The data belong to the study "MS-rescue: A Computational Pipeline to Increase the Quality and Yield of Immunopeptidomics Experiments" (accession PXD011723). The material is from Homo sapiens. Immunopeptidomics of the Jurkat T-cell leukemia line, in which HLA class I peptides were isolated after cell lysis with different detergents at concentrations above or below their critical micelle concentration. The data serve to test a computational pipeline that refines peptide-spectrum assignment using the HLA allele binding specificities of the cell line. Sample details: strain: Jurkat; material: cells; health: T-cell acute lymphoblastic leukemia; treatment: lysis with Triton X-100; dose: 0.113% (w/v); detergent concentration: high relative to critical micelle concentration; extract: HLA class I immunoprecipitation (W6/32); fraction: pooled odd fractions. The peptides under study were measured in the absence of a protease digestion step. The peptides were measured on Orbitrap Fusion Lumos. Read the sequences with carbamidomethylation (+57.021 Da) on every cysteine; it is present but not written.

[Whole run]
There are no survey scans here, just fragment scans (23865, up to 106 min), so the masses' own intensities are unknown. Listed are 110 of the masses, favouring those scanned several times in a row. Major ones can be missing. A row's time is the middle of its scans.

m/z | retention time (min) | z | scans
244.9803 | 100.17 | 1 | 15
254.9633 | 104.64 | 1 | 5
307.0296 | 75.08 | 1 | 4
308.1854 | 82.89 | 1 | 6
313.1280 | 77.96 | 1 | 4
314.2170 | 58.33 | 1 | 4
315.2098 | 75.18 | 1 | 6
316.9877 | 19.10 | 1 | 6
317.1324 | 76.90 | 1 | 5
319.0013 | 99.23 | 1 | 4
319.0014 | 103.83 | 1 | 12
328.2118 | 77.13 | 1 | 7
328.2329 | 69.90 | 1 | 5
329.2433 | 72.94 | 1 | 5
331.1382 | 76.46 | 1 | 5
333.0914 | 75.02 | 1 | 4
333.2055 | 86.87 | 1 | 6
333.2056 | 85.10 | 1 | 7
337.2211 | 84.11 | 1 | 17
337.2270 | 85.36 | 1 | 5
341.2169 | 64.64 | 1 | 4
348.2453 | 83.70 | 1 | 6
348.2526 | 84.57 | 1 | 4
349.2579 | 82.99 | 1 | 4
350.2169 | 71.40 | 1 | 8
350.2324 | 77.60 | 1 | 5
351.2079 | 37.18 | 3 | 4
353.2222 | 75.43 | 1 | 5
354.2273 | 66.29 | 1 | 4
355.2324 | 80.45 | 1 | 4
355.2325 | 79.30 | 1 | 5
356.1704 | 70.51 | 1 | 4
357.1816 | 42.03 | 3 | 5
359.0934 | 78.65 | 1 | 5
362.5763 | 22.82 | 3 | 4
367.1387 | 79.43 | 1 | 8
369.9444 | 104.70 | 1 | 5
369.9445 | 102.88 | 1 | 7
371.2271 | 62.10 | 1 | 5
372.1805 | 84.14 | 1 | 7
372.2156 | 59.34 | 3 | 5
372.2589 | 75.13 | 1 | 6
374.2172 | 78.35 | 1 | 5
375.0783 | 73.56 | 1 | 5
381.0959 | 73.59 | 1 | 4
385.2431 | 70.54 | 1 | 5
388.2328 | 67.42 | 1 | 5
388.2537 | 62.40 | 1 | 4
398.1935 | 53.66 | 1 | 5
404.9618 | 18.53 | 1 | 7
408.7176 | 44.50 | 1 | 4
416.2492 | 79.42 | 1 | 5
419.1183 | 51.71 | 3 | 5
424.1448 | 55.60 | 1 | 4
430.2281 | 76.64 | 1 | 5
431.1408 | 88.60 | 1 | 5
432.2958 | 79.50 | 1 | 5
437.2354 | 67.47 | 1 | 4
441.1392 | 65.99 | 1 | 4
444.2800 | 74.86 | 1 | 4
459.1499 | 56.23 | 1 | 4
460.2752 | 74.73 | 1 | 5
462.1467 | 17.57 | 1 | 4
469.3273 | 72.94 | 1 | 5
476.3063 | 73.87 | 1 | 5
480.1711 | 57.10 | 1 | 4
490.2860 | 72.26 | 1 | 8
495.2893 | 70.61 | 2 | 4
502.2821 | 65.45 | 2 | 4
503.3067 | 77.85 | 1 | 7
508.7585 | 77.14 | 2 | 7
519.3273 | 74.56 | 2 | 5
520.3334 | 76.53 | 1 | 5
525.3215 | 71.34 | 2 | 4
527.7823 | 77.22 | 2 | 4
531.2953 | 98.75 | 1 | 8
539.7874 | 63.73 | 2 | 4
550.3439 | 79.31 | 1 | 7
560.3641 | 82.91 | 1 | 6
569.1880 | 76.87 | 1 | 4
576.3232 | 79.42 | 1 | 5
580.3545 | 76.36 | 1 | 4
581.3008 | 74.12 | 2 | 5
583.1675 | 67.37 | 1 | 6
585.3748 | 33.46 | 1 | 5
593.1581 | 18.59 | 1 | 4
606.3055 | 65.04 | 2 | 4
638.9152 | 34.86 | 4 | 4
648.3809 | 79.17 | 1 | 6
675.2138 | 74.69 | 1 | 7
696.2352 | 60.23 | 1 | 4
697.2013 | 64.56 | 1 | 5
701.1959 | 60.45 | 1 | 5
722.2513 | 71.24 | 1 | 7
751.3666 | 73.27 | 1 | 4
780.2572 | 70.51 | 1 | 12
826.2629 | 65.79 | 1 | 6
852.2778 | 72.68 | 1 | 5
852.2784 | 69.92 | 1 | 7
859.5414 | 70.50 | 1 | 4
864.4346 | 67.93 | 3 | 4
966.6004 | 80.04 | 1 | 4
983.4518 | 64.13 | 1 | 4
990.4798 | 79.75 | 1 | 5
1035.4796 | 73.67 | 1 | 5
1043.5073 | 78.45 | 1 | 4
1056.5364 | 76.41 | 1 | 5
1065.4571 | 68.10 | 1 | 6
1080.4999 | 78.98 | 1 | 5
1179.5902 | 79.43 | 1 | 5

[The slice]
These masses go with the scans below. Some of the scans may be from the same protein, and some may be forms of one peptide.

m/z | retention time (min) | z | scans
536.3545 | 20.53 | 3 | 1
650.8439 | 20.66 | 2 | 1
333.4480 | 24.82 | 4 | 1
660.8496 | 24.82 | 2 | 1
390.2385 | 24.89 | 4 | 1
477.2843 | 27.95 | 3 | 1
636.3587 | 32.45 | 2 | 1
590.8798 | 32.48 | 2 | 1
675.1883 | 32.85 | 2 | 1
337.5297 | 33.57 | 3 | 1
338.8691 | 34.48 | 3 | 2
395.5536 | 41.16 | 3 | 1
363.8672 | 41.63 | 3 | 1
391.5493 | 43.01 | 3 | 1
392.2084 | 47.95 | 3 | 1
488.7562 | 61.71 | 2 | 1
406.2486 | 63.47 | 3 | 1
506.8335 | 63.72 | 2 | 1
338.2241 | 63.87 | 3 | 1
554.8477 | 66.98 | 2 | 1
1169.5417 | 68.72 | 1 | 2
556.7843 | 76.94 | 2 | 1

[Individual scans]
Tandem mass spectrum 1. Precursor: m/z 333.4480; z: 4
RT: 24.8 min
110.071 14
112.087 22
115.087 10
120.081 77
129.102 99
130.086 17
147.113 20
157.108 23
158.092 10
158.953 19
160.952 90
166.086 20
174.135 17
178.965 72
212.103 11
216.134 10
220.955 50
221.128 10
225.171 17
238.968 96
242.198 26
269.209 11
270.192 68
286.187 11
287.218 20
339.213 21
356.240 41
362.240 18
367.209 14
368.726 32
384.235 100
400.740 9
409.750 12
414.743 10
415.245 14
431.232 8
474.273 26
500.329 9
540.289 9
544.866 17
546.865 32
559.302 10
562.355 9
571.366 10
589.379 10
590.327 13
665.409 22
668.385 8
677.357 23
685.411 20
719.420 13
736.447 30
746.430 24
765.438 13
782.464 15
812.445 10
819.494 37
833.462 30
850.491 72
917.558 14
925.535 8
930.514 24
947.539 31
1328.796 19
Proposed sequence: RLNPNASRKKF
Probability: 99%
From: RNA-binding protein NOB1 (NOB1, Q9ULX3)
Matched peaks:
112.087 imm R-NH3
120.081 imm F
166.086 y1
242.198 a2
270.192 b2
356.240 a3
367.209 b3-NH3
368.726 y6^2+
384.235 b3
474.273 y8^2+
500.329 internal-SRKK
665.409 y5
719.420 y6-NH3
736.447 y6
833.462 y7-NH3
850.491 y7
930.514 y8-NH3
947.539 y8

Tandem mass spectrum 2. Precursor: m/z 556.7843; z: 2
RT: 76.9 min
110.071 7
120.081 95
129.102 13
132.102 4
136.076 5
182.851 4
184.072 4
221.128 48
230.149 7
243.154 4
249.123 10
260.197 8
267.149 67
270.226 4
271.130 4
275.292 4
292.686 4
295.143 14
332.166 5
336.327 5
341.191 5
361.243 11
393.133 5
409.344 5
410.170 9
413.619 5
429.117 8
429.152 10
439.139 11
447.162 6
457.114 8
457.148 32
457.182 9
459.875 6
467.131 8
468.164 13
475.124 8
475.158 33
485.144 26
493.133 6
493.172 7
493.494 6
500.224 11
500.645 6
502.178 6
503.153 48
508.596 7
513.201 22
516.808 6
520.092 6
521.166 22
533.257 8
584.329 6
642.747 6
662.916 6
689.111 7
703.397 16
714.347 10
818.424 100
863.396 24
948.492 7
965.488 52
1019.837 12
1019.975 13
Proposed sequence: FFDLNDTKL
Probability: 99%
From: Katanin-interacting protein (KATNIP, O60303)
Matched peaks:
120.081 imm F
132.102 y1
260.197 y2
267.149 a2
295.143 b2
361.243 y3
410.170 b3
703.397 y6
818.424 y7
965.488 y8

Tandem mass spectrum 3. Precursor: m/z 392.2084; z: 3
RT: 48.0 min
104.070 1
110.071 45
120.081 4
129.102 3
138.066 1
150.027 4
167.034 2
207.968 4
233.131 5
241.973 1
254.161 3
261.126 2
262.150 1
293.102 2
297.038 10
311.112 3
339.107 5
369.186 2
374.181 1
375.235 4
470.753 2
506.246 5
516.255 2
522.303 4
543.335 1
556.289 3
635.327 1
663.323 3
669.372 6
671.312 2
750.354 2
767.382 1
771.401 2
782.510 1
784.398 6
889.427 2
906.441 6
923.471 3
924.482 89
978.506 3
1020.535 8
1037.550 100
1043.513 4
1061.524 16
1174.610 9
Proposed sequence: HPRDFFSRL
Probability: 99%
From: AT-rich interactive domain-containing protein 5A (ARID5A, Q03989)
Matched peaks:
110.071 imm H
120.081 imm F
254.161 internal-PR
369.186 internal-PRD
375.235 y3
470.753 y7^2+
506.246 b4
516.255 internal-PRDF
522.303 y4
663.323 internal-PRDFF
669.372 y5
750.354 internal-PRDFFS
784.398 y6
923.471 y7-NH3
1037.550 y8
1043.513 b8
1174.610 precursor

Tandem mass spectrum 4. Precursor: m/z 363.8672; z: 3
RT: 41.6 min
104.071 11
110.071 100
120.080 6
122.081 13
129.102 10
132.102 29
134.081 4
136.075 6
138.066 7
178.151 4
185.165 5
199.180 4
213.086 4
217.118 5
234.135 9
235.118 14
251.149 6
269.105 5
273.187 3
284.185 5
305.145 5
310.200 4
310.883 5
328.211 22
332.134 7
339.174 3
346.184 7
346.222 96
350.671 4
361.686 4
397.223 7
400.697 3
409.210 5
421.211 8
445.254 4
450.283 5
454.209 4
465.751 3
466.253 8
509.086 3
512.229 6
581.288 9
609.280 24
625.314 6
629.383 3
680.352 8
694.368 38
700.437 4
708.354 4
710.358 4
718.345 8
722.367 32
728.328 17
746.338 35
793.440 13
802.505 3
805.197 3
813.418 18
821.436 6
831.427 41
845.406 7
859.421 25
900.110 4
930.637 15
Proposed sequence: HPDKMHLVL
Probability: 99%
From: tRNA N(3)-cytidine methyltransferase METTL6 (METTL6, Q8TCB7)
Matched peaks:
110.071 imm H
132.102 y1
235.118 b2
305.145 b5^2+
332.134 b3-H2O
421.211 b7-H2O^2+
512.229 internal-DKMH
581.288 a5
609.280 b5
718.345 a6
722.367 internal-PDKMHL
728.328 b6-H2O
746.338 b6
831.427 a7
859.421 b7

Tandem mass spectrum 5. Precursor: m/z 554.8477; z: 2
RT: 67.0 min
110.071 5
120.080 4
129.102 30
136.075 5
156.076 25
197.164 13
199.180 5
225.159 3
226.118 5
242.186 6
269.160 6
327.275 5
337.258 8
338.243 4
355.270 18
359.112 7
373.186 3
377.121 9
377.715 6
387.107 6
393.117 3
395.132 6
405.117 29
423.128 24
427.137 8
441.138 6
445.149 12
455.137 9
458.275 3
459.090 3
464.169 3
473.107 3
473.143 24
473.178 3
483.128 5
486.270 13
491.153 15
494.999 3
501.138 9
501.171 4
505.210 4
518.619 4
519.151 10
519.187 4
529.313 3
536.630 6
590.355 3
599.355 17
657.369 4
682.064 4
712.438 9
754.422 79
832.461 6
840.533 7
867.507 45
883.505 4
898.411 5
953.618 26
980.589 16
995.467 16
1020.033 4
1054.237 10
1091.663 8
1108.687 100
Proposed sequence: KLLPQFLLH
Probability: 99%
From: Carnosine N-methyltransferase (CARNMT1, Q8N4J0)
Matched peaks:
110.071 imm H
120.080 imm F
156.076 y1
225.159 b2-NH3
242.186 b2
269.160 y2
327.275 a3
337.258 b3-H2O
338.243 b3-NH3
355.270 b3
373.186 internal-PQF
377.715 y6^2+
486.270 internal-LPQF
529.313 y4
599.355 internal-PQFLL
657.369 y5
754.422 y6
840.533 b7
867.507 y7
953.618 b8
980.589 y8
1108.687 precursor

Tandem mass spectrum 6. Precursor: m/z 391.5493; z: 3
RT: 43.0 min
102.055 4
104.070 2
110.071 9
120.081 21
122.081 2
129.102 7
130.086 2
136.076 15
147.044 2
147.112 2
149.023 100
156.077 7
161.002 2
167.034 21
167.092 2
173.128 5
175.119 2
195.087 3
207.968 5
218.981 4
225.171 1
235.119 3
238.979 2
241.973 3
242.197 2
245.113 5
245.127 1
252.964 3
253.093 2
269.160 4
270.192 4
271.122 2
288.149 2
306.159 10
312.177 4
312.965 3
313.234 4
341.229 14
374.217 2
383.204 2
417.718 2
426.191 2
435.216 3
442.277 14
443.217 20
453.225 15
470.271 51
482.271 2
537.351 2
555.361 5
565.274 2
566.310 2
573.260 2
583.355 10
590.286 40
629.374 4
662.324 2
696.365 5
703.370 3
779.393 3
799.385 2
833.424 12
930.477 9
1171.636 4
Proposed sequence: RIAEIFMRH
Probability: 99%
From: Peroxisomal 2,4-dienoyl-CoA reductase [(3E)-enoyl-CoA-producing] (DECR2, Q9NUI1)
Matched peaks:
102.055 imm E
110.071 imm H
120.081 imm F
156.077 y1
242.197 a2
270.192 b2
312.177 y2
313.234 a3
341.229 b3
426.191 y3-NH3
435.216 internal-FMR
442.277 a4
443.217 y3
470.271 b4
555.361 a5
573.260 y4-NH3
583.355 b5
590.286 y4
703.370 y5

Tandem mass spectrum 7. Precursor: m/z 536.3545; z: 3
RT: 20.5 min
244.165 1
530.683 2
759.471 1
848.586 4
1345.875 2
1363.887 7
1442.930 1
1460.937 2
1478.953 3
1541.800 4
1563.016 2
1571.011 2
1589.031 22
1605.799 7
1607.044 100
Proposed sequence: KIRKPPKSKKATPK
Probability: 90%
From: Ribonuclease P protein subunit p38 (RPP38, P78345)
Matched peaks:
244.165 y2
530.683 precursor-NH3^3+
759.471 y7
848.586 b7
1345.875 b12-H2O
1363.887 b12
1442.930 b13-H2O
1460.937 b13
1478.953 y13
1607.044 precursor

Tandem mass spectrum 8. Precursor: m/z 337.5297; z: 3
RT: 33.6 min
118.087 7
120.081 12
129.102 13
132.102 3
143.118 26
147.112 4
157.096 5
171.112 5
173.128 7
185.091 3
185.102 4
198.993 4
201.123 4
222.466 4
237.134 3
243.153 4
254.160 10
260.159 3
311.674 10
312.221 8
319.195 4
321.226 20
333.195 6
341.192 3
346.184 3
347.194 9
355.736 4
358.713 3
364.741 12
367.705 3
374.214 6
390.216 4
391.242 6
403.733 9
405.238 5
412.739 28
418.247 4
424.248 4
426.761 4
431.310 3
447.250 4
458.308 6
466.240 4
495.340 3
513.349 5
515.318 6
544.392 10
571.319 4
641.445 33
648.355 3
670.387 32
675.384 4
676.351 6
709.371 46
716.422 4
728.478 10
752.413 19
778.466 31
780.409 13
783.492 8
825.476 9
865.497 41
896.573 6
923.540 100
Proposed sequence: SPRPDRALV
Probability: 99%
From: Protein mono-ADP-ribosyltransferase PARP10 (PARP10, Q53GL7)
Matched peaks:
118.087 y1
157.096 a2
185.091 b2
341.192 b3
346.184 b6-H2O^2+
405.238 y7-NH3^2+
447.250 b8^2+
458.308 y4
466.240 internal-PRPD
670.387 y6
709.371 b6
752.413 a7
780.409 b7
923.540 y8

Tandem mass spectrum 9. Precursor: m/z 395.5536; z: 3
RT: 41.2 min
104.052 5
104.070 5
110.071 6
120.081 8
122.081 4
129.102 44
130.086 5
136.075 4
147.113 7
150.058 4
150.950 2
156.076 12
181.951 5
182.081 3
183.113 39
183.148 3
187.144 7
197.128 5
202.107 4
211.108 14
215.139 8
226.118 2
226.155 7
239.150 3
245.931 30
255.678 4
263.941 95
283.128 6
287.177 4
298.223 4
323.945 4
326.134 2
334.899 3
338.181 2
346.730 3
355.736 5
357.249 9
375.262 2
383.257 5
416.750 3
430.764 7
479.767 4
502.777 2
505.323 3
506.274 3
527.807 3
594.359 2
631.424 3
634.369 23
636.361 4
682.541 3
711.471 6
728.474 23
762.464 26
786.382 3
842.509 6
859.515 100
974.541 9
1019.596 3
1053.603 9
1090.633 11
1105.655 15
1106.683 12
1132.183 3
Proposed sequence: [-17.0265]-QVDPKKRISM
Probability: 99%
From: Maternal embryonic leucine zipper kinase (MELK, Q14680)
Matched peaks:
104.052 imm M
150.058 y1
183.113 a2
211.108 b2
287.177 y7^3+
326.134 b3
506.274 y4
634.369 y5
762.464 y6
859.515 y7
974.541 y8

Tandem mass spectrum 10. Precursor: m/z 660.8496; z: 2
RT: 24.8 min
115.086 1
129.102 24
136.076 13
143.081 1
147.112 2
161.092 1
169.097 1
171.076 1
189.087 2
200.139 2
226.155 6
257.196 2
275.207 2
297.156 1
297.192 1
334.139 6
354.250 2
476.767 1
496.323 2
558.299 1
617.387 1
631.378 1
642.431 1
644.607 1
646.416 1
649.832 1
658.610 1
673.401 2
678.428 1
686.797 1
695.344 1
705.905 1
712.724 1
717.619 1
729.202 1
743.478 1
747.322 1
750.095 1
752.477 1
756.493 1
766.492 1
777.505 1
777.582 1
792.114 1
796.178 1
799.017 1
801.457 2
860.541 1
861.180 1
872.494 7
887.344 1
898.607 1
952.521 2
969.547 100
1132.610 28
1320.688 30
Proposed sequence: STYPAQNGQVKK
Probability: 99%
From: Receptor-type tyrosine-protein phosphatase C (PTPRC, P08575)
Matched peaks:
129.102 y1-H2O
136.076 imm Y
147.112 y1
161.092 a2
169.097 internal-PA
171.076 b2-H2O
189.087 b2
257.196 y2-H2O
275.207 y2
297.156 internal-PAQ
334.139 b3-H2O
476.767 y9-NH3^2+
558.299 y10-NH3^2+
673.401 y6
801.457 y7
872.494 y8
952.521 y9-NH3
969.547 y9
1132.610 y10
1320.688 precursor

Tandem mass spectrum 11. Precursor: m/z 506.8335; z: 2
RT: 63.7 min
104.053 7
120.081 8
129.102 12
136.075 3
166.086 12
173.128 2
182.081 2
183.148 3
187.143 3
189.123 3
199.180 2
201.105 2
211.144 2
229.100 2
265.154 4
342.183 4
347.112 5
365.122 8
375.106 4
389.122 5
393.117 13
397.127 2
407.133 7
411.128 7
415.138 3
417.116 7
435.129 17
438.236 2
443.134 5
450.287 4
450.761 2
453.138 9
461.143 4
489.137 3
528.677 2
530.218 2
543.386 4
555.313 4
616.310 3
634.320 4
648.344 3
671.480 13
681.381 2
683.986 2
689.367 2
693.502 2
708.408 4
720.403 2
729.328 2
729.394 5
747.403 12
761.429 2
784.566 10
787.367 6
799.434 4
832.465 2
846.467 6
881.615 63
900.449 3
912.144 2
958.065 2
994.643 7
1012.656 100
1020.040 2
Proposed sequence: MPIKLKIGL
Probability: 95%
From: Protein strawberry notch homolog 1 (SBNO1, A3KN83)
Matched peaks:
104.053 imm M
189.123 y2
201.105 a2
229.100 b2
342.183 b3
543.386 y5
671.480 y6
693.502 internal-PIKLKI
784.566 y7
881.615 y8
1012.656 precursor

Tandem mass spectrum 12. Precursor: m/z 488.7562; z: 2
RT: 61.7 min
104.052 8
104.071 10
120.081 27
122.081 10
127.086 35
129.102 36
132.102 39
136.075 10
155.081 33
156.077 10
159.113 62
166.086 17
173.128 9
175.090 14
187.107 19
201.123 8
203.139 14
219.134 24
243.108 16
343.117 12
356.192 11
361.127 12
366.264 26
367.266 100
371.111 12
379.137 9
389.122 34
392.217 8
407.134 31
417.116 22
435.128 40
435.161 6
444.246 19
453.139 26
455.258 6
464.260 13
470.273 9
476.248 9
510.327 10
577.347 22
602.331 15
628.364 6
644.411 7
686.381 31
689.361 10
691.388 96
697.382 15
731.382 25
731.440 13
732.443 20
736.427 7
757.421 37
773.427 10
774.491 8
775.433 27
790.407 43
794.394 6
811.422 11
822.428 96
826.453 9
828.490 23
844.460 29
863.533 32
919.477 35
Proposed sequence: GPMNLRAAF
Probability: 99%
From: Transmembrane protein 177 (TMEM177, Q53S58)
Matched peaks:
104.052 imm M
120.081 imm F
127.086 a2
155.081 b2
166.086 y1
464.260 y4
577.347 y5
691.388 y6
794.394 b8-NH3
811.422 b8
822.428 y7
919.477 y8

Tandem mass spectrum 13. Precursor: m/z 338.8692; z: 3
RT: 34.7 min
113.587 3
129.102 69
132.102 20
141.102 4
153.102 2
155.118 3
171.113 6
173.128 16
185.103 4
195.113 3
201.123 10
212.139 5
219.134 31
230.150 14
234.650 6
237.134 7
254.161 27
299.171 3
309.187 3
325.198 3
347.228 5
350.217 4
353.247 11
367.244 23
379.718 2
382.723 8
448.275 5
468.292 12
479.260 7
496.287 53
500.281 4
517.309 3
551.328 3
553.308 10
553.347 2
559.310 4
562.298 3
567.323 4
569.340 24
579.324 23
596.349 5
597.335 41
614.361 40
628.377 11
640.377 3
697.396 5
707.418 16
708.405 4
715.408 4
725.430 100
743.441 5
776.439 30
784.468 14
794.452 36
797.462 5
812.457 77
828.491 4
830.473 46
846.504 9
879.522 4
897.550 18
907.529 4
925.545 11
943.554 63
Proposed sequence: APRLETKSL
Probability: 99%
From: RNA demethylase ALKBH5 (ALKBH5, Q6P6C2)
Matched peaks:
132.102 y1
141.102 a2
201.123 y2-H2O
219.134 y2
325.198 b3
347.228 y3
448.275 y4
559.310 y5-H2O
567.323 b5
828.491 y7-H2O
846.504 y7
925.545 y8-H2O
943.554 y8

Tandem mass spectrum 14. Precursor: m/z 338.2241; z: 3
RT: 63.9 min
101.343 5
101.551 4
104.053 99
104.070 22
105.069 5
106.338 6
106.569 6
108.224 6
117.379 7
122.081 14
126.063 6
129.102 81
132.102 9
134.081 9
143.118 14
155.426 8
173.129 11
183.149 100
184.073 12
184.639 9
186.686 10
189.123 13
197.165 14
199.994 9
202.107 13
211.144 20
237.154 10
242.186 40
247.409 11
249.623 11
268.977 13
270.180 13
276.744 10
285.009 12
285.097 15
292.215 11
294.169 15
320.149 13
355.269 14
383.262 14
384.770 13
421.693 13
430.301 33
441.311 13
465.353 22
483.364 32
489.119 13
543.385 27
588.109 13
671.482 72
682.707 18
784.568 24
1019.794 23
The same neutral mass as scan 11, at another charge and at about the same time. The peaks in common include scan 11's y2, y5, y6 and y7.
Proposed sequence: MPIKLKIGL
Probability: 99%
From: Protein strawberry notch homolog 1 (SBNO1, A3KN83)
Matched peaks:
104.053 imm M
132.102 y1
189.123 y2
355.269 internal-IKL
430.301 y4
441.311 y8^2+
483.364 internal-IKLK
543.385 y5
671.482 y6
784.568 y7

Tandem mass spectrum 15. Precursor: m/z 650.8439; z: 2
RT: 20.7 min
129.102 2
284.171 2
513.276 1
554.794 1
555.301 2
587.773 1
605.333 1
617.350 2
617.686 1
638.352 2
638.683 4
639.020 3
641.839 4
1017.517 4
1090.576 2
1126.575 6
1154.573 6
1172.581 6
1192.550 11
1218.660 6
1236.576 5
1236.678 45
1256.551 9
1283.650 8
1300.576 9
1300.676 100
Proposed sequence: KM[+15.9949]RNLETQHK
Probability: 90%
From: CCAAT/enhancer-binding protein beta (CEBPB, P17676)
Matched peaks:
129.102 y1-H2O
284.171 y2
513.276 y4
641.839 precursor-H2O^2+
1017.517 b8
1090.576 b9-CH4SO
1126.575 a9
1154.573 b9
1172.581 y9
1300.676 precursor

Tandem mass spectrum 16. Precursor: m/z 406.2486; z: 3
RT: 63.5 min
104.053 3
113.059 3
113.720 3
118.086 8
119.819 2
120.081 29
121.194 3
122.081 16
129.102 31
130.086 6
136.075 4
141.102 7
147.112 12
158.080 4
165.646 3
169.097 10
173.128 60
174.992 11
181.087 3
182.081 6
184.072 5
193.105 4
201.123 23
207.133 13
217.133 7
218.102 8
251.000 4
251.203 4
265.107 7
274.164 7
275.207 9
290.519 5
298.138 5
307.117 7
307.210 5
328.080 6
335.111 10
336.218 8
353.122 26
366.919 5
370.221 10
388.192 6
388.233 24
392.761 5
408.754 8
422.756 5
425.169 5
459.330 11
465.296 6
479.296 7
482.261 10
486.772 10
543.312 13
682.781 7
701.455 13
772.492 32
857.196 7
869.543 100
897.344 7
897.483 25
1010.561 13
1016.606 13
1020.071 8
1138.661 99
Proposed sequence: SLFPAELALKK
Probability: 99%
From: Pseudouridylate synthase TRUB1 (TRUB1, Q8WWH5)
Matched peaks:
120.081 imm F
129.102 y1-H2O
130.086 y1-NH3
147.112 y1
173.128 a2
201.123 b2
275.207 y2
290.519 y8^3+
298.138 internal-PAE
459.330 y4
482.261 internal-PAELA
701.455 y6
772.492 y7
869.543 y8
1016.606 y9

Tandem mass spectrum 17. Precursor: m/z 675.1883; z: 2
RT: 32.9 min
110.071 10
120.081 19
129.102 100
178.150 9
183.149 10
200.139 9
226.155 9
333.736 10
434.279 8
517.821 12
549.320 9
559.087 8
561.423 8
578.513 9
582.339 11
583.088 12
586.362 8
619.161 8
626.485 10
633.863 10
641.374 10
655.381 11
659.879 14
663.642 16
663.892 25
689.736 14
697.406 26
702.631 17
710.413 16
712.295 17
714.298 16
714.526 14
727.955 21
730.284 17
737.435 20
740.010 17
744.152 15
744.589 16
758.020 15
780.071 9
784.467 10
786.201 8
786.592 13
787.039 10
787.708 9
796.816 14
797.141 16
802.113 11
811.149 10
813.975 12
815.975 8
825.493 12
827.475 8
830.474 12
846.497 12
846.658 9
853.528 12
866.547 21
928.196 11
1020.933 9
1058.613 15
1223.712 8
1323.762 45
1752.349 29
Proposed sequence: none found

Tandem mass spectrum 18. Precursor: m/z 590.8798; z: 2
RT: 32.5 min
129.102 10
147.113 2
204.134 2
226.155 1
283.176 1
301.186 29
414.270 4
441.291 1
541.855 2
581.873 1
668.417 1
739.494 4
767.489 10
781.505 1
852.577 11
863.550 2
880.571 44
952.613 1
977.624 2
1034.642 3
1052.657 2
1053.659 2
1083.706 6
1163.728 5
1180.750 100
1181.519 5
Proposed sequence: KTALKTILHR
Probability: 90%
From: Olfactory receptor 10D3 (OR10D3, Q8NH80)
Matched peaks:
283.176 b3-H2O
301.186 b3
414.270 b4
581.873 precursor-H2O^2+
767.489 y6
863.550 y7-NH3
880.571 y7
1034.642 y9-H2O
1052.657 y9
1053.659 y9 M+1
1180.750 precursor

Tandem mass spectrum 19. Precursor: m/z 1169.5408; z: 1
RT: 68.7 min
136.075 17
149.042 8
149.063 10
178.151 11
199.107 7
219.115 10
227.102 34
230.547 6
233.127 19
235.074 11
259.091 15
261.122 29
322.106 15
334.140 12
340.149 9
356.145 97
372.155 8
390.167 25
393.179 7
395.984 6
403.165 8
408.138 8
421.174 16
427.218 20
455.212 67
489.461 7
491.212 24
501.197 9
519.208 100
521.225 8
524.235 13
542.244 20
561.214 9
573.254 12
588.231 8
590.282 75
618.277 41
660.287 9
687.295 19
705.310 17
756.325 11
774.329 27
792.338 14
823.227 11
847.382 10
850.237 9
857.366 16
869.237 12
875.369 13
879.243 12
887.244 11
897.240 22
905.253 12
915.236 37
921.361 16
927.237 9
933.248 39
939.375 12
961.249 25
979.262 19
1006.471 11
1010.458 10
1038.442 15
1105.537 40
Proposed sequence: YPEEVSSM[+15.9949]VL
Probability: 99%
From: Heat shock cognate 71 kDa protein (HSPA8, P11142)
Matched peaks:
136.075 imm Y
233.127 a2
261.122 b2
322.106 internal-SSM[+15.9949]
334.140 internal-SM[+15.9949]V
356.145 internal-PEE
390.167 b3
421.174 internal-VSSM[+15.9949]
455.212 internal-PEEV
491.212 a4
519.208 b4
542.244 internal-PEEVS
590.282 a5
618.277 b5
687.295 b6-H2O
705.310 b6
774.329 b7-H2O
792.338 b7
921.361 b8-H2O
939.375 b8
1006.471 y9
1038.442 b9
1105.537 precursor-CH4SO

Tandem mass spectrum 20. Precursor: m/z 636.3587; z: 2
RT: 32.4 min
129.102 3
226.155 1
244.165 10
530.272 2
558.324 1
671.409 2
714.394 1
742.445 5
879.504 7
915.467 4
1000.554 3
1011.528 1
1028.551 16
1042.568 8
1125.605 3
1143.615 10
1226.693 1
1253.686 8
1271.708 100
Proposed sequence: KTYHALSNLPK
Probability: 99%
From: 26S proteasome non-ATPase regulatory subunit 11 (PSMD11, O00231)
Matched peaks:
129.102 y1-H2O
226.155 y2-H2O
244.165 y2
530.272 b4
558.324 y5
671.409 y6
714.394 b6
742.445 y7
879.504 y8
915.467 b8
1000.554 a9
1011.528 b9-NH3
1028.551 b9
1042.568 y9
1125.605 b10
1143.615 y10
1271.708 precursor

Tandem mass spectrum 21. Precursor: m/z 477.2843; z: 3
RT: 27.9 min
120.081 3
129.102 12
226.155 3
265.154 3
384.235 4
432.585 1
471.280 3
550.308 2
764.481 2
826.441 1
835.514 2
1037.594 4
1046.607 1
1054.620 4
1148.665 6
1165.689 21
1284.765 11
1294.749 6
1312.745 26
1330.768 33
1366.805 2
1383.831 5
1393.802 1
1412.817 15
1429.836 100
Compared with scan 1, the neutral mass is about 99.07 Da heavier. Shared peaks include scan 1's b3. Moved by the same mass: scan 1's y1 to 265.154 (y2 here), y5 to 764.481 (y6 here), y6 to 835.514 (y7 here), y8 to 1046.607 (y9 here).
Proposed sequence: RLNPNASRKKFV
Probability: 99%
From: RNA-binding protein NOB1 (NOB1, Q9ULX3)
Matched peaks:
120.081 imm F
265.154 y2
384.235 b3
471.280 precursor-H2O^3+
764.481 y6
835.514 y7
1037.594 b9
1046.607 y9
1148.665 b10-NH3
1165.689 b10
1284.765 a11
1294.749 b11-H2O
1312.745 b11
1429.836 precursor

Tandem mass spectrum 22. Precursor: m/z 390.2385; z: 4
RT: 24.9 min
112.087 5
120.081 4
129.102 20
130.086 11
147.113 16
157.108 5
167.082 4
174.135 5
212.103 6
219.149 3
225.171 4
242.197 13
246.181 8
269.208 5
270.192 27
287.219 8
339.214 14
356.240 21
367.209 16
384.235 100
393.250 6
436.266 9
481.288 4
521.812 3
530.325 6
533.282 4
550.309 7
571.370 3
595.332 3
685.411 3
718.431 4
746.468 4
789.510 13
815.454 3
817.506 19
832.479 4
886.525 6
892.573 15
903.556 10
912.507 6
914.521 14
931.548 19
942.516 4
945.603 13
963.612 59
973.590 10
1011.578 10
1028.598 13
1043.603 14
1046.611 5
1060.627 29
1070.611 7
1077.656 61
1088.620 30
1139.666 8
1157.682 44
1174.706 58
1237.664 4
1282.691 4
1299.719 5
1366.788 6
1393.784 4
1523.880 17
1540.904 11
Against scan 21, the neutral mass is about 128.09 Da heavier. Recurring here: scan 21's b3. Shifted by that mass: that scan's y2 to 393.250 (y3 here), y6 to 892.573 (y7 here), y7 to 963.612 (y8 here), y9 to 1174.706 (y10 here).
Proposed sequence: RLNPNASRKKFVK
Probability: 98%
From: RNA-binding protein NOB1 (NOB1, Q9ULX3)
Matched peaks:
112.087 imm R-NH3
120.081 imm F
129.102 y1-H2O
130.086 y1-NH3
147.113 y1
212.103 internal-NP
242.197 a2
246.181 y2
270.192 b2
356.240 a3
367.209 b3-NH3
384.235 b3
393.250 y3
481.288 b4
530.325 y9-H2O^2+
595.332 b5
892.573 y7
945.603 y8-H2O
963.612 y8
1060.627 y9-NH3
1077.656 y9
1157.682 y10-NH3
1174.706 y10

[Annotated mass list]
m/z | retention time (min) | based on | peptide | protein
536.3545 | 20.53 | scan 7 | KIRKPPKSKKATPK | RPP38
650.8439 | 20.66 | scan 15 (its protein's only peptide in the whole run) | KM[+15.9949]RNLETQHK | CEBPB (rests on one peptide)
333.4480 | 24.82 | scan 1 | RLNPNASRKKF | NOB1
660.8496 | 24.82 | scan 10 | STYPAQNGQVKK | PTPRC
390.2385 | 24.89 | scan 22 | RLNPNASRKKFVK | NOB1
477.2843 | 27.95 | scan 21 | RLNPNASRKKFV | NOB1
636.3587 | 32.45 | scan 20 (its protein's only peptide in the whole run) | KTYHALSNLPK | PSMD11 (rests on one peptide)
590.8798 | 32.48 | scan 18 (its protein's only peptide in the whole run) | KTALKTILHR | OR10D3 (rests on one peptide)
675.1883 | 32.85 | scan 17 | unknown | -
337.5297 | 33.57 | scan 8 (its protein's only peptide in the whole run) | SPRPDRALV | PARP10 (rests on one peptide)
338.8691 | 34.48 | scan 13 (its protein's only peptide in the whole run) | APRLETKSL | ALKBH5 (rests on one peptide)
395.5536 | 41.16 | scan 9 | [-17.0265]-QVDPKKRISM | MELK
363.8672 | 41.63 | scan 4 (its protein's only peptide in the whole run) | HPDKMHLVL | METTL6 (rests on one peptide)
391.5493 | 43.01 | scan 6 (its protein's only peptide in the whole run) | RIAEIFMRH | DECR2 (rests on one peptide)
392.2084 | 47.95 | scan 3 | HPRDFFSRL | ARID5A
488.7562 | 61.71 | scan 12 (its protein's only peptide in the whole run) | GPMNLRAAF | TMEM177 (rests on one peptide)
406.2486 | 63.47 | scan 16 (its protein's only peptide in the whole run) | SLFPAELALKK | TRUB1 (rests on one peptide)
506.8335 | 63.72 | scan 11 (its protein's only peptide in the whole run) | MPIKLKIGL | SBNO1 (rests on one peptide)
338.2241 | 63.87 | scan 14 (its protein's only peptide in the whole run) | MPIKLKIGL | SBNO1 (rests on one peptide)
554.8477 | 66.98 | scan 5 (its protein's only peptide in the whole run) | KLLPQFLLH | CARNMT1 (rests on one peptide)
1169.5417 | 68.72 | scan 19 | YPEEVSSM[+15.9949]VL | HSPA8
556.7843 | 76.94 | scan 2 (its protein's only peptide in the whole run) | FFDLNDTKL | KATNIP (rests on one peptide)

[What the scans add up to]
- Scans 1, 21 and 22: 3 peptides of RNA-binding protein NOB1 (NOB1, Q9ULX3). These scans cover residues 398-410 of its 412 residues.